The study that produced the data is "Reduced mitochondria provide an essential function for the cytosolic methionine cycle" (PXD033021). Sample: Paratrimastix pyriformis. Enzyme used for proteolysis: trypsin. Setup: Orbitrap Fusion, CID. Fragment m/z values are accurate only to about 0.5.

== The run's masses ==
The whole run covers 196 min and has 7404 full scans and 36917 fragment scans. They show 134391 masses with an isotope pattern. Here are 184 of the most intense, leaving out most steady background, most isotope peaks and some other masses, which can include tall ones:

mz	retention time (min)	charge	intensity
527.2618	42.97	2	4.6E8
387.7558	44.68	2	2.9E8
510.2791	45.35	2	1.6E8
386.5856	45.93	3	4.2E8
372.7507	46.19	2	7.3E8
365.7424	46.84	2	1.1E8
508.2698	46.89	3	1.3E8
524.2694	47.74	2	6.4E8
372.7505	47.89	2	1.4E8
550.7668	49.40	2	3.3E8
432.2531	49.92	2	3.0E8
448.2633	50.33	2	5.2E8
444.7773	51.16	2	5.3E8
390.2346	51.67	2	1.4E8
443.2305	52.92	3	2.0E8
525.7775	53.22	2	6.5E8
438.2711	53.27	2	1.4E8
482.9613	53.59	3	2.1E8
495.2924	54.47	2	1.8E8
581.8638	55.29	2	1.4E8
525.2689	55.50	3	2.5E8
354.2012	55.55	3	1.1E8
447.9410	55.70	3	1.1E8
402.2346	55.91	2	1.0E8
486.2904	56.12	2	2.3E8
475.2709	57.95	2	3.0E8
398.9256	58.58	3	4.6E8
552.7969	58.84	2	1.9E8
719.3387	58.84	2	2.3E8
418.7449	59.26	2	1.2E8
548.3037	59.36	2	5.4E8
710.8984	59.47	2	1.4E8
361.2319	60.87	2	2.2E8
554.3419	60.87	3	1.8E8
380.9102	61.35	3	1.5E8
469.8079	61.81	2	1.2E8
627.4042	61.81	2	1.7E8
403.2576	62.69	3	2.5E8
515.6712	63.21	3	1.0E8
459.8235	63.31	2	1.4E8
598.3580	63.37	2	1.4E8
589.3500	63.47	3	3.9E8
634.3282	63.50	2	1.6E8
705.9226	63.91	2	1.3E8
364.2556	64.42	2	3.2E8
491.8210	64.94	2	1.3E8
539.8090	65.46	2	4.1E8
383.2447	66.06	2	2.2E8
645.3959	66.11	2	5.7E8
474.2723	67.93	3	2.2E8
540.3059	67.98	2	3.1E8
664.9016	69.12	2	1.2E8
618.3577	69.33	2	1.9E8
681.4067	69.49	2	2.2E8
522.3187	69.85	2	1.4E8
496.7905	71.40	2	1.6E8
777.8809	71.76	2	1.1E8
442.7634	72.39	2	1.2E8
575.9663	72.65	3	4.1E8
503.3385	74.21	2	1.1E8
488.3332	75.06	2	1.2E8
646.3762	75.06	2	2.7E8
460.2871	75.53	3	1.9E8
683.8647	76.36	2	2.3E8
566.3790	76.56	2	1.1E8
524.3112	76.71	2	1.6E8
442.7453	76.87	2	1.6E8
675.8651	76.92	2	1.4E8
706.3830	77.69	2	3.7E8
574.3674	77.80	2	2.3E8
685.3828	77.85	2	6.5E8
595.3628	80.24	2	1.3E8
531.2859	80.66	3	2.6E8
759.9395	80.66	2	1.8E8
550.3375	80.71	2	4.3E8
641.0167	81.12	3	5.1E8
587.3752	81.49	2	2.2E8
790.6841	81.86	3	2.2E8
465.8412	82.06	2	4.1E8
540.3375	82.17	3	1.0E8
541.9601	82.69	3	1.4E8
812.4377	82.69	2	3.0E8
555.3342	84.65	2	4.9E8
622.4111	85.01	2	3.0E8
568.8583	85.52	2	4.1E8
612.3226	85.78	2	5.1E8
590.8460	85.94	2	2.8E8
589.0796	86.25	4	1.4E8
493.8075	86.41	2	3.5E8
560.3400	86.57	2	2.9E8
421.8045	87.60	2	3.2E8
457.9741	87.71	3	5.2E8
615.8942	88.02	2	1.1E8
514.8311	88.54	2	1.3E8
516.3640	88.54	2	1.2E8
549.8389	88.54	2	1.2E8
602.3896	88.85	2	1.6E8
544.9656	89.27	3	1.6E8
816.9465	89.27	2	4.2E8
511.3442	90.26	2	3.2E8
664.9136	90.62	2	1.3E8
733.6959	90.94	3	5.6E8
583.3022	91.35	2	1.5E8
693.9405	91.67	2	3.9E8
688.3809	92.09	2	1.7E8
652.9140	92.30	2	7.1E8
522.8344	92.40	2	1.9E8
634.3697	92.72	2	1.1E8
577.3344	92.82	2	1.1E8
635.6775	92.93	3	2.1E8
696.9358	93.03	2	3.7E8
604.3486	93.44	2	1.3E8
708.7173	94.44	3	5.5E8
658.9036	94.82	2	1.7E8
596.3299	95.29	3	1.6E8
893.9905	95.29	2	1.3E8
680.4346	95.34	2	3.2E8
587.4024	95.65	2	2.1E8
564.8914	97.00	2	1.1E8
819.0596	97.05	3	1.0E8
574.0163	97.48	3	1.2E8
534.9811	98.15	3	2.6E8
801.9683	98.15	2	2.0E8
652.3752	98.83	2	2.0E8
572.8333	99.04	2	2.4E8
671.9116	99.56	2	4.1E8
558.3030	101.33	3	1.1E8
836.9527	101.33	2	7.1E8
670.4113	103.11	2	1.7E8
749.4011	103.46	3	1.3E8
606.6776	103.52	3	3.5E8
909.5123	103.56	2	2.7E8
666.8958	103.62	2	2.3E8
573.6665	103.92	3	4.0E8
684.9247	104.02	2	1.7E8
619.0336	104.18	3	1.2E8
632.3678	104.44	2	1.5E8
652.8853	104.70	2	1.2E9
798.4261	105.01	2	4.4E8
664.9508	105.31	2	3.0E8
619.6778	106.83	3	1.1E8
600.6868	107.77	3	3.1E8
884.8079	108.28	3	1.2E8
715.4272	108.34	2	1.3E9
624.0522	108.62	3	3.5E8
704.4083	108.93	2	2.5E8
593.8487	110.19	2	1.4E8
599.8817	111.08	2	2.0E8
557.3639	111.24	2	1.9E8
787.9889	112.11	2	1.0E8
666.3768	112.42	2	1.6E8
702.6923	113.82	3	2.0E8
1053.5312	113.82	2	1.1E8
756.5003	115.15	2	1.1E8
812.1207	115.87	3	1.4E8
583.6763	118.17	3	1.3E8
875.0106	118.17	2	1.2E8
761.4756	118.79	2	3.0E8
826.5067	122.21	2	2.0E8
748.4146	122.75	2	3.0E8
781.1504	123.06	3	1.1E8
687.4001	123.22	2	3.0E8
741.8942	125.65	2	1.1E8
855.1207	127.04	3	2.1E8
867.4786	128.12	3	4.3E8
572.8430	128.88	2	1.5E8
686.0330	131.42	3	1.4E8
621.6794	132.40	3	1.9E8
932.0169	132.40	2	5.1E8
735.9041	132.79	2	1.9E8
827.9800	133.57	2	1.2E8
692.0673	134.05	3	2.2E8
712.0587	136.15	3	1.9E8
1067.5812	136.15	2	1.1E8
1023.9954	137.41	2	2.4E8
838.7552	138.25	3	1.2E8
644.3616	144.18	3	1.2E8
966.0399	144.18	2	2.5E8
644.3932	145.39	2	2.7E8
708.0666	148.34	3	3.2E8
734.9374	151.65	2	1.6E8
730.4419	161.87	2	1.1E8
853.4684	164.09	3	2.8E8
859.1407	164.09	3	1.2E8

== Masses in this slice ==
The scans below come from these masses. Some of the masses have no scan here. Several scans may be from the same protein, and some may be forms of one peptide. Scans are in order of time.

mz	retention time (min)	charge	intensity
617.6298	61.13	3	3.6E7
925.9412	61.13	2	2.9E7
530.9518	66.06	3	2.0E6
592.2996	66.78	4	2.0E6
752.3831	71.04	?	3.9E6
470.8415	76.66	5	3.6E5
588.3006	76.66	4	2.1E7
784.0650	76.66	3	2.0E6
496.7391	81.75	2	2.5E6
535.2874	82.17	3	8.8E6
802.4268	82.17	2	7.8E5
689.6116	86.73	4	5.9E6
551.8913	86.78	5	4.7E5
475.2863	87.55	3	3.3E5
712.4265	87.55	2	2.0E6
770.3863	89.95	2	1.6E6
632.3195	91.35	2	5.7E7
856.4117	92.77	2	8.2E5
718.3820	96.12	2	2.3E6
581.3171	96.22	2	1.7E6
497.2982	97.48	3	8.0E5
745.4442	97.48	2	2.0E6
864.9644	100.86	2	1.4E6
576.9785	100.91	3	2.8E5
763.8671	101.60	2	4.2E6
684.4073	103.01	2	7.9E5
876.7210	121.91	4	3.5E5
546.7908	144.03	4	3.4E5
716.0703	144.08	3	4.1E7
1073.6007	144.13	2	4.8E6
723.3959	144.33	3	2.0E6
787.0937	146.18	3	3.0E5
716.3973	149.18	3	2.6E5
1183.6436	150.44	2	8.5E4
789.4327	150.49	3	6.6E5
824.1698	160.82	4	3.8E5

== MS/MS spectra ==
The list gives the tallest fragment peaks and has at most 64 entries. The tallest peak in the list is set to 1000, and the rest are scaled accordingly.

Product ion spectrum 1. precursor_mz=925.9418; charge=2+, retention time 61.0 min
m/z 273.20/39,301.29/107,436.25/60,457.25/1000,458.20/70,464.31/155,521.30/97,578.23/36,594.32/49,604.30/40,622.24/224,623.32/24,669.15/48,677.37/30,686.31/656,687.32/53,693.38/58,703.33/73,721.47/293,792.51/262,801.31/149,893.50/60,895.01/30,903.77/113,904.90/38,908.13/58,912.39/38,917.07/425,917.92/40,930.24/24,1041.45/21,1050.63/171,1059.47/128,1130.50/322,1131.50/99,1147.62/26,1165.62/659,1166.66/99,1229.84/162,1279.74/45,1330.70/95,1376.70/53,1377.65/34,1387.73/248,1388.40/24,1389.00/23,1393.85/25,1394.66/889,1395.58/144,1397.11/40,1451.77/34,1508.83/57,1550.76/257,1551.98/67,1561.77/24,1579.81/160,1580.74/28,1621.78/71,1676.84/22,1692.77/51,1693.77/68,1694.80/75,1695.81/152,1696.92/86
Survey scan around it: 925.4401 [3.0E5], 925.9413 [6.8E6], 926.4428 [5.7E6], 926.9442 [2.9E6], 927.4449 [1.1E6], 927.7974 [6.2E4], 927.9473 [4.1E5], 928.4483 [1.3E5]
Explained peaks: y5 (457.25), y7 +ND (686.31), y8 +D (801.31), y10 +EE (1059.47), y11 +A (1130.50), y13 +TV (1330.70), y14 +G (1387.73), y15 +Y (1550.76), b1 +[+229.1629]-A (301.29), b2 +Y (464.31), b3 +G (521.30), b4 +T (622.24), b5 +V (721.47), b6 +A (792.51), b8 +EE (1050.63), b9 +D (1165.62), b10 +N (1279.74), b11 +D (1394.66), b12 +G (1451.77), b13 +G (1508.83), b14 +A (1579.81), b15 +P (1676.84), y9-H2O (912.39), y10-H2O (1041.45), b4-H2O (604.30), b5-H2O (703.33), b9-H2O (1147.62), b11-H2O (1376.70), b14-H2O (1561.77), a1 (273.20), a2 (436.25), a4 (594.32), a5 (693.38), a7 (893.50), prec-H2O 2+ (917.07), y5 M+1 (458.20), b4 M+1 (623.32), y7 M+1 (687.32), y11 M+1 (1131.50), b9 M+1 (1166.66), b11 M+1 (1395.58), b14 M+1 (1580.74)
Sequence: [+229.1629]-AYGTVAEEDNDGGAPR (99%)
Protein: YgeY family selenium metabolism-linked hydrolase (PAPYR_7431, A0ABQ8UGZ3)

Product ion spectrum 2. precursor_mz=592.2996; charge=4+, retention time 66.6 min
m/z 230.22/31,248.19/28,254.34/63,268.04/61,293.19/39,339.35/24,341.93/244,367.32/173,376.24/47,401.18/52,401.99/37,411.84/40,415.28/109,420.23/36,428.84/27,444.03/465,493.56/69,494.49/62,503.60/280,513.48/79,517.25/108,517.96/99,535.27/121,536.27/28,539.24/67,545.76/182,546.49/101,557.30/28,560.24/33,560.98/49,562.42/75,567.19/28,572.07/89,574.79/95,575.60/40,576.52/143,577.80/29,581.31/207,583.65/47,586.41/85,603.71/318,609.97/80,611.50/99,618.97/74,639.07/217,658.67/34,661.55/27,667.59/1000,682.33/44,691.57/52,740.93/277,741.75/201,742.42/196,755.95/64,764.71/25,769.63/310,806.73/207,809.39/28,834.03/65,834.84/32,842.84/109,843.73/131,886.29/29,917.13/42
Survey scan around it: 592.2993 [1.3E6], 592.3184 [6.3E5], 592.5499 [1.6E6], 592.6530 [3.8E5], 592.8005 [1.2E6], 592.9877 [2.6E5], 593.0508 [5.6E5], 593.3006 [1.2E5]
Explained peaks: y1 +K[+229.1629] (376.24), y7 2+ (574.79), y8 2+ +G (603.71), y9 2+ +A (639.07), y11 2+ +FG (740.93), y12 2+ +G (769.63), y13 2+ +F (842.84), y14 3+ +M[+15.9949] (611.50), b1 +[+229.1629]-H (367.32), b3 +PA (535.27), b4 +M[+15.9949] (682.33), b4 2+ (341.93), b5 2+ +F (415.28), b6 2+ +G (444.03), b8 2+ +FG (545.76), b9 2+ +A (581.31), b10 2+ +G (609.97), b11 2+ +Y (691.57), b12 2+ +E (755.95), b7 2+ or b3-H2O (517.25), y10 2+ or y16 3+ (667.59), b3 M+1 (536.27)
Sequence: [+229.1629]-HPAM[+15.9949]FGFGAGYEQNTHK[+229.1629] (99%)
Protein: YgeY family selenium metabolism-linked hydrolase (PAPYR_7431, A0ABQ8UGZ3)

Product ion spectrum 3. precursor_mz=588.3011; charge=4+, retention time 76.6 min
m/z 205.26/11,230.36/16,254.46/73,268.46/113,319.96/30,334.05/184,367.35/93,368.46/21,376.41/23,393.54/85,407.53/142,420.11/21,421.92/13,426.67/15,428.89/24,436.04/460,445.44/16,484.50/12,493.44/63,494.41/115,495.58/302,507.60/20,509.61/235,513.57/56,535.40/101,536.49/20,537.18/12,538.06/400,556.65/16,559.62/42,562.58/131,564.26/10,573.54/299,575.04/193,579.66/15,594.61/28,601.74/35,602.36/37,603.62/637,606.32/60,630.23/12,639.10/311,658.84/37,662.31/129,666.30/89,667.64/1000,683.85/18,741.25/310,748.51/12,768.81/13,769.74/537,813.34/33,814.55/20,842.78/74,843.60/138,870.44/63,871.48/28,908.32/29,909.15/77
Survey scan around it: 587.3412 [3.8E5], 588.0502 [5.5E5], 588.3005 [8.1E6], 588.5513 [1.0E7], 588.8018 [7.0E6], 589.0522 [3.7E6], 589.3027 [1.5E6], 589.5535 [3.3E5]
Compared with scan 2, the neutral mass is about 15.99 Da lighter. The peaks in common include that scan's b1, b3, y1, y7 2+, y8 2+, y9 2+, y11 2+ and y12 2+. Shifted by that mass, divided by the ion's charge: scan 2's b4 to 666.30, b4 2+ to 334.05, b5 2+ to 407.53, b6 2+ to 436.04, b8 2+ to 538.06.
Explained peaks: y1 +K[+229.1629] (376.41), y5 2+ (428.89), y6 2+ +E (493.44), y7 2+ +Y (575.04), y8 2+ +G (603.62), y9 2+ +A (639.10), y10 2+ +G (667.64), y11 2+ +F (741.25), y11 3+ (494.41), y12 2+ +G (769.74), y13 3+ +F (562.58), y16 3+ +PAM (662.31), b1 +[+229.1629]-H (367.35), b3 +PA (535.40), b3 2+ (268.46), b4 +M (666.30), b4 2+ (334.05), b5 +F (813.34), b5 2+ (407.53), b6 +G (870.44), b6 2+ (436.04), b7 2+ +F (509.61), b8 2+ +G (538.06), b9 2+ +A (573.54), b1 M+1 (368.46), b3 M+1 (536.49), b6 M+1 (871.48)
Sequence: [+229.1629]-HPAMFGFGAGYEQNTHK[+229.1629] (99%)
Protein: YgeY family selenium metabolism-linked hydrolase (PAPYR_7431, A0ABQ8UGZ3)

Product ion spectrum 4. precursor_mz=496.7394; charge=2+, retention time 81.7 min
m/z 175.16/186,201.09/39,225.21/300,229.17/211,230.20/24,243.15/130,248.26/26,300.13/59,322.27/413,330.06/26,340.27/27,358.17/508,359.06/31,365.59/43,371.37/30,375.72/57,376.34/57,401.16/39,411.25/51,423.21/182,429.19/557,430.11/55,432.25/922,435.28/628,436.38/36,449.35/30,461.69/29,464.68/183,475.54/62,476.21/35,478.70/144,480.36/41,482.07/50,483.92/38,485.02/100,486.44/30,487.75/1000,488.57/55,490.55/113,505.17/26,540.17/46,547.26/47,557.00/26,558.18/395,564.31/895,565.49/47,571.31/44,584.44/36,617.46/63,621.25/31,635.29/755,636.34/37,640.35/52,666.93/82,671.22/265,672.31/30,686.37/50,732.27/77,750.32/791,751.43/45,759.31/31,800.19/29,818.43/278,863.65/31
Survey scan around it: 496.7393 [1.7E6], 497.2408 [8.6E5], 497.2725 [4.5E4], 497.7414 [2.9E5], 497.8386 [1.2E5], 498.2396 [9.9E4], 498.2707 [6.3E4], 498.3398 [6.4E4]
Explained peaks: y1 +R (175.16), y2 +M[+15.9949] (322.27), y3 +I (435.28), y4 +E (564.31), y5 +A (635.29), y6 +D (750.32), y6 2+ (375.72), y7 2+ +L (432.25), b2 +[+42.0106]-SL (243.15), b3 +D (358.17), b4 +A (429.19), b5 +E (558.18), b6 +I (671.22), b7 +M[+15.9949] (818.43), y4-NH3 (547.26), y6-H2O (732.27), y7-H2O 2+ (423.21), b2-H2O (225.21), b4-H2O (411.25), b5-H2O (540.17), prec-H2O 2+ (487.75), b3 M+1 (359.06), b4 M+1 (430.11), y3 M+1 (436.38), y4 M+1 (565.49), y5 M+1 (636.34), b6 M+1 (672.31), y6 M+1 (751.43)
Sequence: [+42.0106]-SLDAEIM[+15.9949]R (99%)
Protein: YgeY family selenium metabolism-linked hydrolase (PAPYR_7431, A0ABQ8UGZ3)

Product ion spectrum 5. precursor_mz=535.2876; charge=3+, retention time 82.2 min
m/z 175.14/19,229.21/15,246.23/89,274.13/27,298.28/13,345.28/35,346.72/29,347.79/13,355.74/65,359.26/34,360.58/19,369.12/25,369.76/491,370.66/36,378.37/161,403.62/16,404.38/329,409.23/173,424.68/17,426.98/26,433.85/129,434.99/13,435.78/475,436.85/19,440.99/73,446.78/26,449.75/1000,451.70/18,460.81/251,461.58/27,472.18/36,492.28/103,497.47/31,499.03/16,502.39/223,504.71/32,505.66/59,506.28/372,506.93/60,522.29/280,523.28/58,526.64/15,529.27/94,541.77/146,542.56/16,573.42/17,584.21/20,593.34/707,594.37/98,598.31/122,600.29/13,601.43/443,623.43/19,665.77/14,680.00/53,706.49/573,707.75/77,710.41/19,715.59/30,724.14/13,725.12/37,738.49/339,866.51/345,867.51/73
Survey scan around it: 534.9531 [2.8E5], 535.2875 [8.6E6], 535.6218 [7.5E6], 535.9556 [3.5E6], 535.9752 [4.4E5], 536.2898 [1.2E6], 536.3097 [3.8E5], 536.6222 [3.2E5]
Explained peaks: y2 +AR (246.23), y3 +Y (409.23), y4 +L (522.29), y5 +A (593.34), y6 +L (706.49), y7 +C[+57.0215] (866.51), y7 2+ (433.85), y8 2+ +H (502.39), y9 3+ +E (378.37), b1 +[+229.1629]-E (359.26), b3 +IE (601.43), b4 +H (738.49), b4 2+ (369.76), b5 2+ +C[+57.0215] (449.75), b6 2+ +L (506.28), b7 2+ +A (541.77), b8 2+ +L (598.31), b9 2+ +Y (680.00), b10 2+ +A (715.59), prec-H2O 3+ (529.27), y4 M+1 (523.28), y5 M+1 (594.37), y7 M+1 (867.51)
Sequence: [+229.1629]-EIEHC[+57.0215]LALYAR (99%)
Protein: YgeY family selenium metabolism-linked hydrolase (PAPYR_7431, A0ABQ8UGZ3)

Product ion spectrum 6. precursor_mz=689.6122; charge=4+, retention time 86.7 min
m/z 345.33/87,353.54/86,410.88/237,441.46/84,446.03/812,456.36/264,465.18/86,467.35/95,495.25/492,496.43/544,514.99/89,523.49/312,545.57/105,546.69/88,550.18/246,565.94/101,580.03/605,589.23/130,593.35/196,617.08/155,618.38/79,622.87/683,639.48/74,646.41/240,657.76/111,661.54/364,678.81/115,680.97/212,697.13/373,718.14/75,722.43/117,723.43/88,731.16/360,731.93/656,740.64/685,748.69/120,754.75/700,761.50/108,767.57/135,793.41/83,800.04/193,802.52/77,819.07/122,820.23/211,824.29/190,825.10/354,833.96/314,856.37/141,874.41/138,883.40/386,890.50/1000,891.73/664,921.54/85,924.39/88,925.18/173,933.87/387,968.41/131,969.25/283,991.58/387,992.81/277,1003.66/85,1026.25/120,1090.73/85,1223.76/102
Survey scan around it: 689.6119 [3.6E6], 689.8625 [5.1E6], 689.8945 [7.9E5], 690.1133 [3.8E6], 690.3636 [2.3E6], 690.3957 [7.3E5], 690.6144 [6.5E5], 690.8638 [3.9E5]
Explained peaks: y4 (456.36), y5 +H (593.35), y6 +E (722.43), y7 +A (793.41), y8 +P (890.50), y8 2+ (446.03), y9 +T (991.58), y9 2+ (496.43), y10 +V (1090.73), y13 2+ +ASW (718.14), y15 2+ +IY (856.37), y17 2+ +PQ (968.41), y20 3+ +PNN (754.75), b3 +[+229.1629]-GAH (495.25), b6 2+ +PNN (410.88), b8 2+ +PQ (523.49), b9 2+ +I (580.03), b10 2+ +Y (661.54), b11 2+ +A (697.13), b12 2+ +S (740.64), b14 2+ +WV (883.40), b15 2+ +T (933.87), b19 3+ (767.57), b6-H2O (802.52), a3 (467.35)
Sequence: [+229.1629]-GAHPNNPQIYASWVTPAEHPAIR (99%)
Protein: YgeY family selenium metabolism-linked hydrolase (PAPYR_7431, A0ABQ8UGZ3)

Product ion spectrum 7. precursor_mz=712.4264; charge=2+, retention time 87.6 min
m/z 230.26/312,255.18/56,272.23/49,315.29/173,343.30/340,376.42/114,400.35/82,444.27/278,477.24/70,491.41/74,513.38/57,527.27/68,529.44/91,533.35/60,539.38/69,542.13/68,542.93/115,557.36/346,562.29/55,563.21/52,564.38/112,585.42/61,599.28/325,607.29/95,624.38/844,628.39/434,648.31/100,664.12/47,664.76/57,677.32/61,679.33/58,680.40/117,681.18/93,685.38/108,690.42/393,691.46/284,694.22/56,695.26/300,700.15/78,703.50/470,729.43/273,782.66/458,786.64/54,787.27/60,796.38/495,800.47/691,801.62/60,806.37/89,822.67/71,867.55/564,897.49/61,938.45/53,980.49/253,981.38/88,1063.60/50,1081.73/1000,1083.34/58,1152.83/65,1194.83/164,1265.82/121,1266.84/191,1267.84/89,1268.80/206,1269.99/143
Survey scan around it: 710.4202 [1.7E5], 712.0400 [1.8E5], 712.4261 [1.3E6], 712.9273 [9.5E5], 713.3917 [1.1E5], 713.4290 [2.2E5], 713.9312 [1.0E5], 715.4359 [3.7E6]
Explained peaks: y2 +PR (272.23), y5 +PSA (527.27), y6 +P (624.38), y7 +A (695.26), y8 +T (796.38), y9 +A (867.55), y10 +L (980.49), b2 +[+229.1629]-IT (444.27), b3 +L (557.36), b4 +A (628.39), b5 +T (729.43), b6 +A (800.47), b7 +P (897.49), b10 +PSA (1152.83), y2-NH3 (255.18), y6-NH3 (607.29), y7-H2O (677.32), b3-H2O (539.38), a1 (315.29), a3 (529.44), b1 or y3 (343.30), y11 or b9 (1081.73), prec-H2O 2+ (703.50), b6 M+1 (801.62), y10 M+1 (981.38)
Sequence: [+229.1629]-ITLATAPPSAPR (99%)
Protein: DnaJ subfamily C member 7 (PAPYR_2266, A0ABQ8UT24)

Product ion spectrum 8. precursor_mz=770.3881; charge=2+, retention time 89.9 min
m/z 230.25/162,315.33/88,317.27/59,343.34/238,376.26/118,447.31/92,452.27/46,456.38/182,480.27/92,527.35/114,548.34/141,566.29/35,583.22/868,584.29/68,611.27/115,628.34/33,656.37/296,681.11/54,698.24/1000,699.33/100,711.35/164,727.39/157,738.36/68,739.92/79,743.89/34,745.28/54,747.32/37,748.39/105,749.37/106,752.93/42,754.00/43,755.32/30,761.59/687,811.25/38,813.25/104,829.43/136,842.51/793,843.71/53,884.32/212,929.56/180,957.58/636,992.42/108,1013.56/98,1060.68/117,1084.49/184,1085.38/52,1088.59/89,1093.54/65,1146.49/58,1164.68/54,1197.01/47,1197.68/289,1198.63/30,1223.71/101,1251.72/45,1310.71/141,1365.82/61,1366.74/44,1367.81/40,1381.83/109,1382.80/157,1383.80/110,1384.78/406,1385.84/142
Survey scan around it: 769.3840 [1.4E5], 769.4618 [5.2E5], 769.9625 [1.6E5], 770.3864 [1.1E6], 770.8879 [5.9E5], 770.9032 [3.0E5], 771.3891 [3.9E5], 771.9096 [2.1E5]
Explained peaks: y3 +YNR (452.27), y4 +M (583.22), y5 +D (698.24), y6 +N[+0.9840] (813.25), y7 +A (884.32), y8 +E (1013.56), y9 +A (1084.49), y10 +I (1197.68), b1 +[+229.1629]-I (343.34), b2 +I (456.38), b3 +A (527.35), b4 +E (656.37), b5 +A (727.39), b6 +N[+0.9840] (842.51), b7 +D (957.58), b8 +M (1088.59), b9 +Y (1251.72), b10 +N (1365.82), y4-NH3 (566.29), a1 (315.33), a4 (628.34), prec-H2O 2+ (761.59), y4 M+1 (584.29), y5 M+1 (699.33), y9 M+1 (1085.38), y10 M+1 (1198.63), b10 M+1 (1366.74)
Sequence: [+229.1629]-IIAEAN[+0.9840]DMYNR (99%)
Protein: YgeY family selenium metabolism-linked hydrolase (PAPYR_7431, A0ABQ8UGZ3)

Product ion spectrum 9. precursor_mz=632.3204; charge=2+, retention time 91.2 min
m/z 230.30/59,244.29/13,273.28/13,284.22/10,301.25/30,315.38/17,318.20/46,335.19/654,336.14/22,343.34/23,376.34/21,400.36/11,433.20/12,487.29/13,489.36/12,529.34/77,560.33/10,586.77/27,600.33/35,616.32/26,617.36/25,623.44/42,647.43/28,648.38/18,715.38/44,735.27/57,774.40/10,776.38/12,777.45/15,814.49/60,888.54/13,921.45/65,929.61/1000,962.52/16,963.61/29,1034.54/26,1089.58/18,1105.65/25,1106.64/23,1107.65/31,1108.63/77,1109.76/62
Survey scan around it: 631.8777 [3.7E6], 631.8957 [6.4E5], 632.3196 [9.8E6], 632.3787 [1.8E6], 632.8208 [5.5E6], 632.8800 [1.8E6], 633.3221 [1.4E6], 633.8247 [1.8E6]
Explained peaks: y2 +C[+57.0215]R (335.19), y5 +WVD (735.27), y7 +GE (921.45), b1 +[+229.1629]-I (343.34), b3 +GE (529.34), b4 +W (715.38), b5 +V (814.49), b6 +D (929.61), b7 +C[+57.0215] (1089.58), y2-NH3 (318.20), prec-H2O 2+ (623.44)
Sequence: [+229.1629]-IGEWVDC[+57.0215]R (99%)
Protein: YgeY family selenium metabolism-linked hydrolase (PAPYR_7431, A0ABQ8UGZ3)

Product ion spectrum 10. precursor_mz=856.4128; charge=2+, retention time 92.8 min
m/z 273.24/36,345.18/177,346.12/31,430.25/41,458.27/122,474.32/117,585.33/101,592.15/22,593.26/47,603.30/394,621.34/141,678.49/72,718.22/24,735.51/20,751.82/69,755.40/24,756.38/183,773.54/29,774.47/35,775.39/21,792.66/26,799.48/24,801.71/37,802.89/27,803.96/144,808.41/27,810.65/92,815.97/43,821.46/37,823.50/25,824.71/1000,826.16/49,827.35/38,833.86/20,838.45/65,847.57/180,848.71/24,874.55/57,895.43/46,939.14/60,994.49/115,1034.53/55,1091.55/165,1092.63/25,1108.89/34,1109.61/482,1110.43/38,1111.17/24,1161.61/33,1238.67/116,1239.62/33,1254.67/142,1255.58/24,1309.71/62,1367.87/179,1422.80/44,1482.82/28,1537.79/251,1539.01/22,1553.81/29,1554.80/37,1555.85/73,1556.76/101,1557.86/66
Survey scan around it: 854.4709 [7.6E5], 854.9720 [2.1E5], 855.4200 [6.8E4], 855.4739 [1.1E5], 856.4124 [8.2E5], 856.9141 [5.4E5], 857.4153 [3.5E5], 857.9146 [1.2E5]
Explained peaks: y4 (474.32), y5 +E (603.30), y8 +GVD (874.55), y9 +C[+57.0215] (1034.53), y10 +G (1091.55), y11 +Y (1254.67), y12 +L (1367.87), b1 +[+229.1629]-D (345.18), b2 +L (458.27), b3 +Y (621.34), b4 +G (678.49), b5 +C[+57.0215] (838.45), b6 +G (895.43), b7 +V (994.49), b8 +D (1109.61), b9 +E (1238.67), b10 +A (1309.71), b11 +I (1422.80), b12 +D (1537.79), y2-NH3 (273.24), y5-H2O (585.33), y7-H2O (799.48), a2 (430.25), a3 (593.26), a5 (810.65), prec-H2O 2+ (847.57), y10 M+1 (1092.63), b8 M+1 (1110.43), b9 M+1 (1239.62), y11 M+1 (1255.58)
Sequence: [+229.1629]-DLYGC[+57.0215]GVDEAIDR (99%)
Protein: DnaJ subfamily C member 7 (PAPYR_2266, A0ABQ8UT24)

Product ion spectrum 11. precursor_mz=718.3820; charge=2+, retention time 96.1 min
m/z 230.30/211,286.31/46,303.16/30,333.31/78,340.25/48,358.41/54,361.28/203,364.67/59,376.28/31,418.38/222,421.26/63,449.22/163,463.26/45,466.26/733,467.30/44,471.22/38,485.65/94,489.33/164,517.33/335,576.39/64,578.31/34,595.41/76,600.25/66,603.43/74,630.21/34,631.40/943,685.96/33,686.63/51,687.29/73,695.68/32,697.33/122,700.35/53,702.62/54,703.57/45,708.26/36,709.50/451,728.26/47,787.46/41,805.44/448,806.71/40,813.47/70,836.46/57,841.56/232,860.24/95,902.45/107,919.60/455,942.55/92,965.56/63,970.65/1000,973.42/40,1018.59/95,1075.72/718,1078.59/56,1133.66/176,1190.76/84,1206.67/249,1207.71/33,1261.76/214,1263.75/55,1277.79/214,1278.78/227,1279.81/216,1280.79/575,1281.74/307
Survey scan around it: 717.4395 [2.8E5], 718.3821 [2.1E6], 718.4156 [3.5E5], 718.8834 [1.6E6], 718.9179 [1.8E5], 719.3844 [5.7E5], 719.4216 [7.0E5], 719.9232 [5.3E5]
Explained peaks: y3 +GAR (303.16), y4 +Y (466.26), y5 +E (595.41), y7 +PL (805.44), y8 +N (919.60), y9 +V (1018.59), y10 +G (1075.72), b1 +[+229.1629]-M (361.28), b2 +G (418.38), b3 +V (517.33), b4 +N (631.40), b6 +PL (841.56), b7 +E (970.65), b8 +Y (1133.66), b9 +G (1190.76), b10 +A (1261.76), y3-NH3 (286.31), y4-NH3 (449.22), y5-NH3 (578.31), y7-H2O (787.46), y8-NH3 (902.45), a1 (333.31), a3 (489.33), a4 (603.43), a7 (942.55), prec-H2O 2+ (709.50), y4 M+1 (467.30)
Sequence: [+229.1629]-MGVNPLEYGAR (99%)
Protein: YgeY family selenium metabolism-linked hydrolase (PAPYR_7431, A0ABQ8UGZ3)

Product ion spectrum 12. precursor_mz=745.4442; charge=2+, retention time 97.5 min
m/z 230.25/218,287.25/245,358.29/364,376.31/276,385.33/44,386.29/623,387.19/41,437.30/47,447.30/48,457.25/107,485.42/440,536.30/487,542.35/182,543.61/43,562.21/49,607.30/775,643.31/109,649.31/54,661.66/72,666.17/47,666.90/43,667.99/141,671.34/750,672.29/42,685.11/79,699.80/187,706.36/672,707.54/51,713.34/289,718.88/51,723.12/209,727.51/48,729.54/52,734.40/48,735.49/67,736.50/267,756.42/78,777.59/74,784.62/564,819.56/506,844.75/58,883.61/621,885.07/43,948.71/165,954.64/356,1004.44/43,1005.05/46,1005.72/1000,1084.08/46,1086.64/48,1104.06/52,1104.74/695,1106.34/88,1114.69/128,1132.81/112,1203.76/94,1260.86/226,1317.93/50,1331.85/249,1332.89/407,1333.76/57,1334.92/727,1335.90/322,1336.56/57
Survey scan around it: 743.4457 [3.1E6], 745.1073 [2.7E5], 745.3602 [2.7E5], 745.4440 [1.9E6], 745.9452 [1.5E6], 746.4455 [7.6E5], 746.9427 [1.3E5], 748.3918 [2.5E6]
Explained peaks: y1 +K[+229.1629] (376.31), y2 +C[+57.0215] (536.30), y3 +A (607.30), y4 +V (706.36), y5 +I (819.56), y6 +E (948.71), y7 +G (1005.72), y8 +V (1104.74), y9 +V (1203.76), b1 +[+229.1629]-G (287.25), b2 +V (386.29), b3 +V (485.42), b4 +G (542.35), b5 +E (671.34), b6 +I (784.62), b7 +V (883.61), b8 +A (954.64), b9 +C[+57.0215] (1114.69), a2 (358.29), a3 (457.25), prec-H2O 2+ (736.50), b2 M+1 (387.19), b5 M+1 (672.29), y4 M+1 (707.54)
Sequence: [+229.1629]-GVVGEIVAC[+57.0215]K[+229.1629] (99%)
Protein: YgeY family selenium metabolism-linked hydrolase (PAPYR_7431, A0ABQ8UGZ3)

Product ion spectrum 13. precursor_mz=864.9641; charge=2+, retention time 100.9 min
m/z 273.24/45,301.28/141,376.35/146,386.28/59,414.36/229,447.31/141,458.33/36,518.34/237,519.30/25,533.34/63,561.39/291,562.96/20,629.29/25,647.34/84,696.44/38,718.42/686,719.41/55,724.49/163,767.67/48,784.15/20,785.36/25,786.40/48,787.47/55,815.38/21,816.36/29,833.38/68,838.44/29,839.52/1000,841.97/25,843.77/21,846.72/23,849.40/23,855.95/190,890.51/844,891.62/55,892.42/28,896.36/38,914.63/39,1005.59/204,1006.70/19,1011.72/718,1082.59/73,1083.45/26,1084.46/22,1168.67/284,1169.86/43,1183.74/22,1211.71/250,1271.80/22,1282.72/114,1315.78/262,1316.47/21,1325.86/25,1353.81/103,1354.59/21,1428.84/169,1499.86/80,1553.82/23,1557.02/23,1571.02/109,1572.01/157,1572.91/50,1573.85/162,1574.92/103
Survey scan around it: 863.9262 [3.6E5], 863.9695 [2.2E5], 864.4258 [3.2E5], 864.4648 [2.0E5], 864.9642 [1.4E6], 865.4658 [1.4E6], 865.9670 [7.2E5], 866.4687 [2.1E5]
Explained peaks: y1 +K[+229.1629] (376.35), y2 +A (447.31), y3 +A (518.34), y4 +E (647.34), y5 +A (718.42), y7 +GD (890.51), y8 +D (1005.59), y9 +Y (1168.67), y10 +F (1315.78), y11 +L (1428.84), b1 +[+229.1629]-A (301.28), b2 +L (414.36), b3 +F (561.39), b4 +Y (724.49), b5 +D (839.52), b7 +GD (1011.72), b8 +A (1082.59), b9 +E (1211.71), b10 +A (1282.72), b11 +A (1353.81), a1 (273.24), a2 (386.28), a3 (533.34), a4 (696.44), a9 (1183.74), prec-H2O 2+ (855.95), y3 M+1 (519.30), y5 M+1 (719.41), y7 M+1 (891.62), y8 M+1 (1006.70), b8 M+1 (1083.45), y9 M+1 (1169.86)
Sequence: [+229.1629]-ALFYDGDAEAAK[+229.1629] (99%)
Protein: DnaJ subfamily C member 7 (PAPYR_2266, A0ABQ8UT24)

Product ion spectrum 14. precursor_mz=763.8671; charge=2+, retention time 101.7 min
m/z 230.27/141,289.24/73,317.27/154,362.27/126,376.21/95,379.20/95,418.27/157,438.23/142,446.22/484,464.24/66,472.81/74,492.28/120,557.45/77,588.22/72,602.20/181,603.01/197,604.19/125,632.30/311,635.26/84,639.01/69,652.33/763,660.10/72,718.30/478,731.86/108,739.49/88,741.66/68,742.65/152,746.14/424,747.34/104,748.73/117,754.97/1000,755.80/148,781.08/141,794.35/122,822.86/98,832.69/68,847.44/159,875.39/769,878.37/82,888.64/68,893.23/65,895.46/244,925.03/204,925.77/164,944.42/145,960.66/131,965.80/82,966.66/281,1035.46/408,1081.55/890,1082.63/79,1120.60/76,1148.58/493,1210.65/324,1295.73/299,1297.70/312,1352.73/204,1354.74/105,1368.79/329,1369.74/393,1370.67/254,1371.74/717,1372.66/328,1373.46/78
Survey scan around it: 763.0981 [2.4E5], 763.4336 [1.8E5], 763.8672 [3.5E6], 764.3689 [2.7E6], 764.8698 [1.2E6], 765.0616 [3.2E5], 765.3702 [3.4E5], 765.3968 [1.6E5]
Explained peaks: y3 +FGR (379.20), y4 +L (492.28), y5 +C[+57.0215] (652.33), y7 +NE (895.46), y8 +W (1081.55), y9 +E (1210.65), b1 +[+229.1629]-S (317.27), b2 +E (446.22), b3 +W (632.30), b4 +N (746.14), b5 +E (875.39), b6 +C[+57.0215] (1035.46), b7 +L (1148.58), b8 +F (1295.73), b9 +G (1352.73), y3-NH3 (362.27), y5-NH3 (635.26), y7-NH3 (878.37), a1 (289.24), a2 (418.27), a5 (847.44), a7 (1120.60), prec-H2O 2+ (754.97), y8 M+1 (1082.63)
Sequence: [+229.1629]-SEWNEC[+57.0215]LFGR (99%)
Protein: YgeY family selenium metabolism-linked hydrolase (PAPYR_7431, A0ABQ8UGZ3)

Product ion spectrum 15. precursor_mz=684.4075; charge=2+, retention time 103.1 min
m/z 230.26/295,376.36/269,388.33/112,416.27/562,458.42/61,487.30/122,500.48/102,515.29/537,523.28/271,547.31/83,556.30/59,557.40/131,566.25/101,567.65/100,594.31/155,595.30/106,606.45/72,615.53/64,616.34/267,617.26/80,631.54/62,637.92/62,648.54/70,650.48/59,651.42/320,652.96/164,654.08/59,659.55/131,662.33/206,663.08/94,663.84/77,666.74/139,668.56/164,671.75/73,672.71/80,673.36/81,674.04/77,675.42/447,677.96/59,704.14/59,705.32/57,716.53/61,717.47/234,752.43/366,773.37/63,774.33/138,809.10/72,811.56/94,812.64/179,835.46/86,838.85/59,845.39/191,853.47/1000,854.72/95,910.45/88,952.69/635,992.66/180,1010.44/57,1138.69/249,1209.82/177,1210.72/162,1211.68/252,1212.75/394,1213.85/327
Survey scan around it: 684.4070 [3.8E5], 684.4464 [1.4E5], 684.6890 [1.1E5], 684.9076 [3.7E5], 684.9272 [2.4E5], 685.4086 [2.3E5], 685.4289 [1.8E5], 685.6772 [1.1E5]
Explained peaks: y1 +K[+229.1629] (376.36), y2 +F (523.28), y3 +A (594.31), y4 +G (651.42), y5 +T (752.43), y6 +T (853.47), y7 +V (952.69), b1 +[+229.1629]-W (416.27), b2 +V (515.29), b3 +T (616.34), b4 +T (717.47), b5 +G (774.33), b6 +A (845.39), b7 +F (992.66), y6-H2O (835.46), a1 (388.33), a2 (487.30), prec-H2O 2+ (675.42), b3 M+1 (617.26)
Sequence: [+229.1629]-WVTTGAFK[+229.1629] (99%)
Protein: YgeY family selenium metabolism-linked hydrolase (PAPYR_7431, A0ABQ8UGZ3)

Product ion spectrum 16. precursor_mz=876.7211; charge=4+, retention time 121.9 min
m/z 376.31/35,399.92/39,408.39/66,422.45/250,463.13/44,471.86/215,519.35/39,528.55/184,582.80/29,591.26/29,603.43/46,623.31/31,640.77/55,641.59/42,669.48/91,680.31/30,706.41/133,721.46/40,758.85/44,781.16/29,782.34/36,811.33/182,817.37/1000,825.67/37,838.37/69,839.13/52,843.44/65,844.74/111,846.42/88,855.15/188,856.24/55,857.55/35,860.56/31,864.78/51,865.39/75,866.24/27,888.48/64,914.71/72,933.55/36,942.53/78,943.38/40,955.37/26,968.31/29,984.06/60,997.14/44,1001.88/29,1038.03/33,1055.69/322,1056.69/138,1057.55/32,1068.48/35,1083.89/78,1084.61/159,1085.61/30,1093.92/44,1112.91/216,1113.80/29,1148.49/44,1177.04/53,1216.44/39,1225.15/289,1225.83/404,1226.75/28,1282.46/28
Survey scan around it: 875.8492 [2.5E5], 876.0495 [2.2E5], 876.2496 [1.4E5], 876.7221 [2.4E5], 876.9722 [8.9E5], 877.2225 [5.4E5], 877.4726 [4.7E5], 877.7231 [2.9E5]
Explained peaks: y1 +K[+229.1629] (376.31), y3 +C[+57.0215]S (623.31), y4 +G (680.31), y6 +GT (838.37), y8 +TE (1068.48), y19 2+ (1112.91), y22 2+ +PGA (1225.15), y22 3+ (817.37), y23 3+ +L (855.15), b4 (706.41), b5 +H (843.44), b5 2+ (422.45), b6 +V (942.53), b6 2+ (471.86), b7 +L (1055.69), b7 2+ (528.55), b11 2+ (669.48), b15 2+ (888.48), b6 M+1 (943.38), b7 M+1 (1056.69)
Sequence: [+229.1629]-YVVN[+0.9840]HVLPGAGPEIVPDVVIHTEGTGC[+57.0215]SK[+229.1629] (95%)
Protein: YgeY family selenium metabolism-linked hydrolase (PAPYR_7431, A0ABQ8UGZ3)

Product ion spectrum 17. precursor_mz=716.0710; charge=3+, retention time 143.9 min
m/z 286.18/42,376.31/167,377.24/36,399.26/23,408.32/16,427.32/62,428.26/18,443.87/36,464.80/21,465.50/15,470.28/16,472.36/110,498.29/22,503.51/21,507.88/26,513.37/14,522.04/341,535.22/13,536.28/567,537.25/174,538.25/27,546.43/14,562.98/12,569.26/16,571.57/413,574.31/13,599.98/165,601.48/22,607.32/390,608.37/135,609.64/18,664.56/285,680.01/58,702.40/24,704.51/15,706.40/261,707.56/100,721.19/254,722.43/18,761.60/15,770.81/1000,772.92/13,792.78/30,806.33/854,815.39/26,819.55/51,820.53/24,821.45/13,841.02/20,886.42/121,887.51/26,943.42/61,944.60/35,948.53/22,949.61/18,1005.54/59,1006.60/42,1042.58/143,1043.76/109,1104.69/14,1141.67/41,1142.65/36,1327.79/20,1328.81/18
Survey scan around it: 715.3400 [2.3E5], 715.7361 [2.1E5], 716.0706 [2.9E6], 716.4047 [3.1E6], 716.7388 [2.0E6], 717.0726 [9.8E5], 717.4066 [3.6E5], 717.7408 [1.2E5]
Compared with scan 12, this peptide measures about 656.32 Da heavier. Recurring here: that scan's y1, y2, y3, y4, y5, y6, y7 and y8. Moved by the same mass: that scan's b1 to 943.42 (b8 here), b2 to 1042.58 (b9 here), b3 to 1141.67 (b10 here), b5 to 1327.79 (b12 here).
Explained peaks: y1 +K[+229.1629] (376.31), y2 +C[+57.0215] (536.28), y3 +A (607.32), y4 +V (706.40), y5 +I (819.55), y6 +E (948.53), y7 +G (1005.54), y7 2+ (503.51), y8 +V (1104.69), b4 (574.31), b5 +Q (702.40), b6 +L (815.39), b7 +A (886.42), b8 +G (943.42), b8 2+ (472.36), b9 +V (1042.58), b9 2+ (522.04), b10 +V (1141.67), b10 2+ (571.57), b11 2+ +G (599.98), b12 +E (1327.79), b12 2+ (664.56), b13 2+ +I (721.19), b14 2+ +V (770.81), b15 2+ +A (806.33), y1 M+1 (377.24), y2 M+1 (537.25), y3 M+1 (608.37), y4 M+1 (707.56), y5 M+1 (820.53), b7 M+1 (887.51), b8 M+1 (944.60), y7 M+1 (1006.60), b9 M+1 (1043.76), b10 M+1 (1142.65), b12 M+1 (1328.81)
Sequence: [+229.1629]-GTADQLAGVVGEIVAC[+57.0215]K[+229.1629] (99%)
Protein: YgeY family selenium metabolism-linked hydrolase (PAPYR_7431, A0ABQ8UGZ3)

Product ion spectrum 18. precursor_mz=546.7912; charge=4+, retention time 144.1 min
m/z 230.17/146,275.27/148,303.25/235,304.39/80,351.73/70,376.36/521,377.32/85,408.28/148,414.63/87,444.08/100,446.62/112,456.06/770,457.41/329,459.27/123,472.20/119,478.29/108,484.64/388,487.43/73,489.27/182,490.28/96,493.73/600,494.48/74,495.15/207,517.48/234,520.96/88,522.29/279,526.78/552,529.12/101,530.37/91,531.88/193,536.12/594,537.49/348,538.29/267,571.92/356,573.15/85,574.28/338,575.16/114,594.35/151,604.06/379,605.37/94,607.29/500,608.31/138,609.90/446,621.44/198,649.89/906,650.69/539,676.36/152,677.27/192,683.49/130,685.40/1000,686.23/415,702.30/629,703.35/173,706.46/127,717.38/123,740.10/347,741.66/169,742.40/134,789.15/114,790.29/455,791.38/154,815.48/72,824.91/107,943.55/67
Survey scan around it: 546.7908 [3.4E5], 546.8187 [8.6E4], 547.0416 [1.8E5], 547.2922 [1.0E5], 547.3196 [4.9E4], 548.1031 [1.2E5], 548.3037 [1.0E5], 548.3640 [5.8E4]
Against scan 17, this peptide measures about 37.94 Da heavier. Recurring here: that scan's b5, b6, b8, b8 2+, y1, y2, y3 and y4. Shifted by that mass, divided by the ion's charge: scan 17's b12 2+ to 683.49, b13 2+ to 740.10, b15 2+ to 824.91.
Explained peaks: y1 +K[+229.1629] (376.36), y2 +C[+57.0215] (536.12), y3 +A (607.29), y4 +V (706.46), y6 2+ +E[+37.9469]I (493.73), y8 2+ +VG (571.92), y9 2+ +V (621.44), y10 2+ +G (649.89), y11 2+ +A (685.40), b3 +[+229.1629]-GTA (459.27), b4 +D (574.28), b5 +Q (702.30), b5 2+ (351.73), b6 +L (815.48), b8 +AG (943.55), b8 2+ (472.20), b12 2+ (683.49), b13 2+ +I (740.10), b15 2+ +VA (824.91), b9 2+ or y7 2+ (522.29), y1 M+1 (377.32), b4 M+1 (575.16), y3 M+1 (608.31), b5 M+1 (703.35)
Sequence: [+229.1629]-GTADQLAGVVGEIVAC[+57.0215]K[+229.1629] + a calcium ion in place of two protons (+37.947 Da) (site open) (90%)
Protein: YgeY family selenium metabolism-linked hydrolase (PAPYR_7431, A0ABQ8UGZ3)

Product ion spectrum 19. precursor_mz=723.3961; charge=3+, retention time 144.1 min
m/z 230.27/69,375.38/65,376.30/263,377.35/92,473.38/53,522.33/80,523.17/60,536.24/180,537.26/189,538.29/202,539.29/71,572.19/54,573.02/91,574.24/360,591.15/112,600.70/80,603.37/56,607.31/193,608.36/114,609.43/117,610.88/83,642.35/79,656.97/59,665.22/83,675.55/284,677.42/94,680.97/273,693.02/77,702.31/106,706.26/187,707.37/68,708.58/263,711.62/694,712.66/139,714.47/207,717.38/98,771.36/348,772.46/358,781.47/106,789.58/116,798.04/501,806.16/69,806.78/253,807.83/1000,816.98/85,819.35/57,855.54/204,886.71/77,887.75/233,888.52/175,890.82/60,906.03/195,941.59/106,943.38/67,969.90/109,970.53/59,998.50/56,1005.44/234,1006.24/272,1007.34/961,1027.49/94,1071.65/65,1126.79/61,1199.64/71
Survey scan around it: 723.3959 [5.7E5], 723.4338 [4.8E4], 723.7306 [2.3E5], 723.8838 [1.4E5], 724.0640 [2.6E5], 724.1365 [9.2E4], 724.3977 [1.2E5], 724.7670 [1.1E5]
Compared with scan 17, the neutral mass is about 21.98 Da heavier. Shared peaks include scan 17's b4, b5, b8, y1, y2, y3, y4 and y5. Moved by the same mass, divided by the ion's charge: scan 17's b12 2+ to 675.55, b14 2+ to 781.47, b15 2+ to 816.98, y6 to 970.53, y7 to 1027.49.
Explained peaks: y1 +K[+229.1629] (376.30), y2 +C[+57.0215] (536.24), y3 +A (607.31), y4 +V (706.26), y5 +I (819.35), y6 +E[+21.9819] (970.53), y7 +G (1027.49), y11 2+ (677.42), y13 2+ +QL (798.04), y14 2+ +D (855.54), y15 2+ +A (890.82), y16 2+ +T (941.59), b4 (574.24), b5 +Q (702.31), b8 +LAG (943.38), b12 2+ (675.55), b14 2+ +IV (781.47), b15 2+ +A (816.98), b14-H2O 2+ (772.46), b15-H2O 2+ (807.83), prec-H2O 3+ (717.38), y1 M+1 (377.35), y4 M+1 (707.37)
Sequence: [+229.1629]-GTADQLAGVVGEIVAC[+57.0215]K[+229.1629] + a sodium ion in place of a proton (+21.982 Da) (site open) (90%)
Protein: YgeY family selenium metabolism-linked hydrolase (PAPYR_7431, A0ABQ8UGZ3)

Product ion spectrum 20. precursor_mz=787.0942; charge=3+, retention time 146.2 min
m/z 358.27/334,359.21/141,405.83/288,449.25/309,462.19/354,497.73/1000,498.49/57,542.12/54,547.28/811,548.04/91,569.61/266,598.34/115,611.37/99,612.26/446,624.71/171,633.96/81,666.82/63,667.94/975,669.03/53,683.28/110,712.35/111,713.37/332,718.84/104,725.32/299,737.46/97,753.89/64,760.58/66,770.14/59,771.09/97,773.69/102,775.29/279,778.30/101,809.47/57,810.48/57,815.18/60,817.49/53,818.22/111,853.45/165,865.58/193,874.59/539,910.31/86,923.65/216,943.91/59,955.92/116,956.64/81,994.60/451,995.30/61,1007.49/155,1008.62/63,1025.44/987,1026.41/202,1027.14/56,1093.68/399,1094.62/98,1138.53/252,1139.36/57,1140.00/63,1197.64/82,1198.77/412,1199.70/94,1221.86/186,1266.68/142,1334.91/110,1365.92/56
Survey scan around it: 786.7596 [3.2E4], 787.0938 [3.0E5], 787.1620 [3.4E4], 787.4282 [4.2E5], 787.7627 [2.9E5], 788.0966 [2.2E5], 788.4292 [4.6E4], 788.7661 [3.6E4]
Explained peaks: y3 +C[+57.0215]NR (449.25), y4 +Y (612.26), y5 +L (725.32), y6 +Q (853.45), y7 +G (910.31), y8 +N[+0.9840] (1025.44), y9 +I (1138.53), y9 2+ (569.61), y10 +Q (1266.68), y10 2+ (633.96), y11 2+ +V (683.28), y12 2+ +A (718.84), y13 2+ +L (775.29), b4 (598.34), b5 +D (713.37), b6 2+ +P (405.83), b7 +L (923.65), b8 +A (994.60), b9 +V (1093.68), b9 2+ (547.28), b10 +Q (1221.86), b10 2+ (611.37), b11 +I (1334.91), b11 2+ (667.94), b13 2+ +N[+0.9840]G (753.89), b14 2+ +Q (818.22), b15 2+ +L (874.59), b16 2+ +Y (955.92), y8-H2O (1007.49), b15-H2O 2+ (865.58), b17-H2O 2+ (1027.14), y8-H2O M+1 (1008.62), y8 M+1 (1026.41), b9 M+1 (1094.62), y9 M+1 (1139.36)
Sequence: [+229.1629]-ALAIDPLAVQIN[+0.9840]GQLYC[+57.0215]NR (98%)
Protein: DnaJ subfamily C member 7 (PAPYR_2266, A0ABQ8UT24)

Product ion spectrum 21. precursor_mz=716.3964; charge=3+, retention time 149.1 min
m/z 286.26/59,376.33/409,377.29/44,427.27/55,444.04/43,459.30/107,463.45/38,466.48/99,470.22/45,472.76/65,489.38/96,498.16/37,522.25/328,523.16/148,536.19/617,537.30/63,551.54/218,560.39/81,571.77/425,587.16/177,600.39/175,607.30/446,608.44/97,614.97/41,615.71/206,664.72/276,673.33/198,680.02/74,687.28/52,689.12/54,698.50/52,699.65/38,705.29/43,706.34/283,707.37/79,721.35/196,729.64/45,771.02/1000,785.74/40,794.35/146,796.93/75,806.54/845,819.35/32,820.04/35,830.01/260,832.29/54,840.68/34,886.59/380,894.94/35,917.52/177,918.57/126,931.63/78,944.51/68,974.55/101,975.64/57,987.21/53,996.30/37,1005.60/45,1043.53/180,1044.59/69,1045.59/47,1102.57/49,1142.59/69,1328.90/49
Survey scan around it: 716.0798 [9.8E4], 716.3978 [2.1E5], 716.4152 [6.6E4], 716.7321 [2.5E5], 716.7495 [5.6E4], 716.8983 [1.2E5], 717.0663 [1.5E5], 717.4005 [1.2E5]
Compared with scan 17, this peptide measures about 0.98 Da heavier. Shared peaks include that scan's b14 2+, b15 2+, y1, y2, y3, y4, y5 and y7.
Explained peaks: y1 +K[+229.1629] (376.33), y2 +C[+57.0215] (536.19), y3 +A (607.30), y4 +V (706.34), y5 +I (819.35), y7 +GE (1005.60), b3 +[+229.1629]-GTA (459.30), b8 (944.51), b8 2+ (472.76), b9 +V (1043.53), b9 2+ (522.25), b10 +V (1142.59), b10 2+ (571.77), b11 2+ +G (600.39), b12 2+ +E (664.72), b13 2+ +I (721.35), b14 2+ +V (771.02), b15 2+ +A (806.54), b16 2+ +C[+57.0215] (886.59), y1 M+1 (377.29), y2 M+1 (537.30), y3 M+1 (608.44), y4 M+1 (707.37), b9 M+1 (1044.59)
Sequence: [+229.1629]-GTADQ[+0.9840]LAGVVGEIVAC[+57.0215]K[+229.1629] (90%)
Protein: YgeY family selenium metabolism-linked hydrolase (PAPYR_7431, A0ABQ8UGZ3)

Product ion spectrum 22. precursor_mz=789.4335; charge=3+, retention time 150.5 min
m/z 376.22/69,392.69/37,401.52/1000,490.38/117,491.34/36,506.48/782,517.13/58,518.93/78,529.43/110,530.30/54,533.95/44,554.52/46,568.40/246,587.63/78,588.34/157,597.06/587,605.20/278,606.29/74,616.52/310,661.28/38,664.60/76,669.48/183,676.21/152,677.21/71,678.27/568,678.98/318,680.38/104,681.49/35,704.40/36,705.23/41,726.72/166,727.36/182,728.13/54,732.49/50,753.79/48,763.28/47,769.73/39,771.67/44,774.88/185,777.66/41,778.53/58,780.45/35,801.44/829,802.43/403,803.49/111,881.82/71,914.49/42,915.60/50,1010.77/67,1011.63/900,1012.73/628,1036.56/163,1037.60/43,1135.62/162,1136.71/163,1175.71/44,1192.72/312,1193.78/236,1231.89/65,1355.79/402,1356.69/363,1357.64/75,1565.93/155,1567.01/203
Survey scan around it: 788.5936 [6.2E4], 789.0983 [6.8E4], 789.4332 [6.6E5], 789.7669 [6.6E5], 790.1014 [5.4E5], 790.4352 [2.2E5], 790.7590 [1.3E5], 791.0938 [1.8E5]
Explained peaks: y1 +K[+229.1629] (376.22), y2 +N (490.38), y3 +D (605.20), y4 +V (704.40), y5 +P (801.44), y5 2+ (401.52), y6 +I (914.49), y7 +P (1011.63), y7 2+ (506.48), y9 +GY (1231.89), y9 2+ (616.52), b2 +[+229.1629]-WI (529.43), b3 +F (676.21), b4 +S (763.28), b7 +TDG (1036.56), b8 +V (1135.62), b8 2+ (568.40), b9 +G (1192.72), b9 2+ (597.06), b10 +Y (1355.79), b10 2+ (678.27), b11 2+ +P (727.36), b12 +I (1565.93), b10-H2O 2+ (669.48), b12-H2O 2+ or b12-NH3 2+ (774.88), y2 M+1 (491.34), y3 M+1 (606.29), b3 M+1 (677.21), y7 M+1 (1012.73), b7 M+1 (1037.60), b9 M+1 (1193.78), b10 M+1 (1356.69)
Sequence: [+229.1629]-WIFSTDGVGYPIPVDNK[+229.1629] (99%)
Protein: YgeY family selenium metabolism-linked hydrolase (PAPYR_7431, A0ABQ8UGZ3)

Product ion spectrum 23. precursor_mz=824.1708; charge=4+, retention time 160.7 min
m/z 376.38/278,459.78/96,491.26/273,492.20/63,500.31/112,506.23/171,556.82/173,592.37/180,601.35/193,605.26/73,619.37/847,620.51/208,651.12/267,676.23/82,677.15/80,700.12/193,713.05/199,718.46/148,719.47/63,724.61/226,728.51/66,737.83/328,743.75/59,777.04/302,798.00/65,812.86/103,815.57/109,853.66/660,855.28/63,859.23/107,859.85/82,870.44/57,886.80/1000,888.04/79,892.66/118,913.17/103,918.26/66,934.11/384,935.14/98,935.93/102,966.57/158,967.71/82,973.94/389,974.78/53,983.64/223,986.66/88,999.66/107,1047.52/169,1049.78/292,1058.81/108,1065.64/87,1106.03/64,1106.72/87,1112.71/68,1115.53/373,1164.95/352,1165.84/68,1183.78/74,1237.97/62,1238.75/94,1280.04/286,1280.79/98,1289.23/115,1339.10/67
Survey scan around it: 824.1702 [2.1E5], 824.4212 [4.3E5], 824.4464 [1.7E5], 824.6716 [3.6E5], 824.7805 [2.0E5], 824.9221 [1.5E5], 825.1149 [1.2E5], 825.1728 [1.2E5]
Explained peaks: y1 +K[+229.1629] (376.38), y2 +D (491.26), y3 +Q (619.37), y4 +V (718.46), y6 +FT (966.57), y7 +V (1065.64), b6 2+ (459.78), b10 2+ (651.12), b11 2+ +F (724.61), b12 2+ +F (798.00), b13 2+ +D (855.28), b14 2+ +D (913.17), b15 2+ +F (986.66), b17 2+ +GS (1058.81), b19 2+ +IV (1164.95), b19 3+ (777.04), b22 3+ +FTV (892.66), b24 3+ +QD (973.94), b17-H2O 2+ (1049.78), b18-H2O 2+ (1106.03), b9 2+ or y3-H2O (601.35), y16 2+ or y7-H2O (1047.52), y2 M+1 (492.20), y3 M+1 (620.51), y4 M+1 (719.47), y6 M+1 (967.71)
Sequence: [+229.1629]-HHAVEDPADVFFDDFGSIVFTVQDK[+229.1629] (99%)
Protein: YgeY family selenium metabolism-linked hydrolase (PAPYR_7431, A0ABQ8UGZ3)

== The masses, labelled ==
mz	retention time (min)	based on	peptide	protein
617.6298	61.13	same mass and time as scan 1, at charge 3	[+229.1629]-AYGTVAEEDNDGGAPR	YgeY family selenium metabolism-linked hydrolase (A0ABQ8UGZ3)
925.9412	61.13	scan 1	[+229.1629]-AYGTVAEEDNDGGAPR	YgeY family selenium metabolism-linked hydrolase (A0ABQ8UGZ3)
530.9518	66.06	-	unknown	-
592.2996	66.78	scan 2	[+229.1629]-HPAM[+15.9949]FGFGAGYEQNTHK[+229.1629]	YgeY family selenium metabolism-linked hydrolase (A0ABQ8UGZ3)
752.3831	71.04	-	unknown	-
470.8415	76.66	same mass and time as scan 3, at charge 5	[+229.1629]-HPAMFGFGAGYEQNTHK[+229.1629]	YgeY family selenium metabolism-linked hydrolase (A0ABQ8UGZ3)
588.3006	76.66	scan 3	[+229.1629]-HPAMFGFGAGYEQNTHK[+229.1629]	YgeY family selenium metabolism-linked hydrolase (A0ABQ8UGZ3)
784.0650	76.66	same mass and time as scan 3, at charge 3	[+229.1629]-HPAMFGFGAGYEQNTHK[+229.1629]	YgeY family selenium metabolism-linked hydrolase (A0ABQ8UGZ3)
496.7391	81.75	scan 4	[+42.0106]-SLDAEIM[+15.9949]R	YgeY family selenium metabolism-linked hydrolase (A0ABQ8UGZ3)
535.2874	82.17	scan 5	[+229.1629]-EIEHC[+57.0215]LALYAR	YgeY family selenium metabolism-linked hydrolase (A0ABQ8UGZ3)
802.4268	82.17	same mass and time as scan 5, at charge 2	[+229.1629]-EIEHC[+57.0215]LALYAR	YgeY family selenium metabolism-linked hydrolase (A0ABQ8UGZ3)
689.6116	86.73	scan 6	[+229.1629]-GAHPNNPQIYASWVTPAEHPAIR	YgeY family selenium metabolism-linked hydrolase (A0ABQ8UGZ3)
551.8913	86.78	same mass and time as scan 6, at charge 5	[+229.1629]-GAHPNNPQIYASWVTPAEHPAIR	YgeY family selenium metabolism-linked hydrolase (A0ABQ8UGZ3)
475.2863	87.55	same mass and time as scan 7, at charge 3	[+229.1629]-ITLATAPPSAPR	DnaJ subfamily C member 7 (A0ABQ8UT24)
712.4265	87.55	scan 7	[+229.1629]-ITLATAPPSAPR	DnaJ subfamily C member 7 (A0ABQ8UT24)
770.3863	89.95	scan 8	[+229.1629]-IIAEAN[+0.9840]DMYNR	YgeY family selenium metabolism-linked hydrolase (A0ABQ8UGZ3)
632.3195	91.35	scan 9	[+229.1629]-IGEWVDC[+57.0215]R	YgeY family selenium metabolism-linked hydrolase (A0ABQ8UGZ3)
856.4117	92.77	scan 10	[+229.1629]-DLYGC[+57.0215]GVDEAIDR	DnaJ subfamily C member 7 (A0ABQ8UT24)
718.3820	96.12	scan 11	[+229.1629]-MGVNPLEYGAR	YgeY family selenium metabolism-linked hydrolase (A0ABQ8UGZ3)
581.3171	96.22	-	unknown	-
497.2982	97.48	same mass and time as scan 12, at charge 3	[+229.1629]-GVVGEIVAC[+57.0215]K[+229.1629]	YgeY family selenium metabolism-linked hydrolase (A0ABQ8UGZ3)
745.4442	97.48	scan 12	[+229.1629]-GVVGEIVAC[+57.0215]K[+229.1629]	YgeY family selenium metabolism-linked hydrolase (A0ABQ8UGZ3)
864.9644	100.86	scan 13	[+229.1629]-ALFYDGDAEAAK[+229.1629]	DnaJ subfamily C member 7 (A0ABQ8UT24)
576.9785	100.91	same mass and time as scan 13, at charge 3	[+229.1629]-ALFYDGDAEAAK[+229.1629]	DnaJ subfamily C member 7 (A0ABQ8UT24)
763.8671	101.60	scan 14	[+229.1629]-SEWNEC[+57.0215]LFGR	YgeY family selenium metabolism-linked hydrolase (A0ABQ8UGZ3)
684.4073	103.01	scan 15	[+229.1629]-WVTTGAFK[+229.1629]	YgeY family selenium metabolism-linked hydrolase (A0ABQ8UGZ3)
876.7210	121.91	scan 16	[+229.1629]-YVVN[+0.9840]HVLPGAGPEIVPDVVIHTEGTGC[+57.0215]SK[+229.1629]	YgeY family selenium metabolism-linked hydrolase (A0ABQ8UGZ3)
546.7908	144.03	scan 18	[+229.1629]-GTADQLAGVVGEIVAC[+57.0215]K[+229.1629] and a calcium ion in place of two protons (+37.947 Da), position not fixed by the fragments	YgeY family selenium metabolism-linked hydrolase (A0ABQ8UGZ3)
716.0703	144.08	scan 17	[+229.1629]-GTADQLAGVVGEIVAC[+57.0215]K[+229.1629]	YgeY family selenium metabolism-linked hydrolase (A0ABQ8UGZ3)
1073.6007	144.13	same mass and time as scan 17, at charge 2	[+229.1629]-GTADQLAGVVGEIVAC[+57.0215]K[+229.1629]	YgeY family selenium metabolism-linked hydrolase (A0ABQ8UGZ3)
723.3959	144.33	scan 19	[+229.1629]-GTADQLAGVVGEIVAC[+57.0215]K[+229.1629] + a sodium ion in place of a proton (+21.982 Da) (site open)	YgeY family selenium metabolism-linked hydrolase (A0ABQ8UGZ3)
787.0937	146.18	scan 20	[+229.1629]-ALAIDPLAVQIN[+0.9840]GQLYC[+57.0215]NR	DnaJ subfamily C member 7 (A0ABQ8UT24)
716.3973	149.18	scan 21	[+229.1629]-GTADQ[+0.9840]LAGVVGEIVAC[+57.0215]K[+229.1629]	YgeY family selenium metabolism-linked hydrolase (A0ABQ8UGZ3)
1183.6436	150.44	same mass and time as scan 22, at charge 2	[+229.1629]-WIFSTDGVGYPIPVDNK[+229.1629]	YgeY family selenium metabolism-linked hydrolase (A0ABQ8UGZ3)
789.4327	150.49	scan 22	[+229.1629]-WIFSTDGVGYPIPVDNK[+229.1629]	YgeY family selenium metabolism-linked hydrolase (A0ABQ8UGZ3)
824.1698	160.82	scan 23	[+229.1629]-HHAVEDPADVFFDDFGSIVFTVQDK[+229.1629]	YgeY family selenium metabolism-linked hydrolase (A0ABQ8UGZ3)

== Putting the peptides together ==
- Scans 1, 2, 3, 4, 5, 6, 8, 9, 11, 12, 14, 15, 16, 17, 18, 19, 21, 22 and 23: 15 peptides of YgeY family selenium metabolism-linked hydrolase (PAPYR_7431, A0ABQ8UGZ3). These scans cover residues 2-9, 65-89, 153-179, 197-241, 273-294, 379-401, 435-451 and 461-504 of its 519 residues.
- Scans 7, 10, 13 and 20: 4 peptides of DnaJ subfamily C member 7 (PAPYR_2266, A0ABQ8UT24). These scans cover residues 108-119, 225-236, 288-306 and 1641-1653 of its 1709 residues.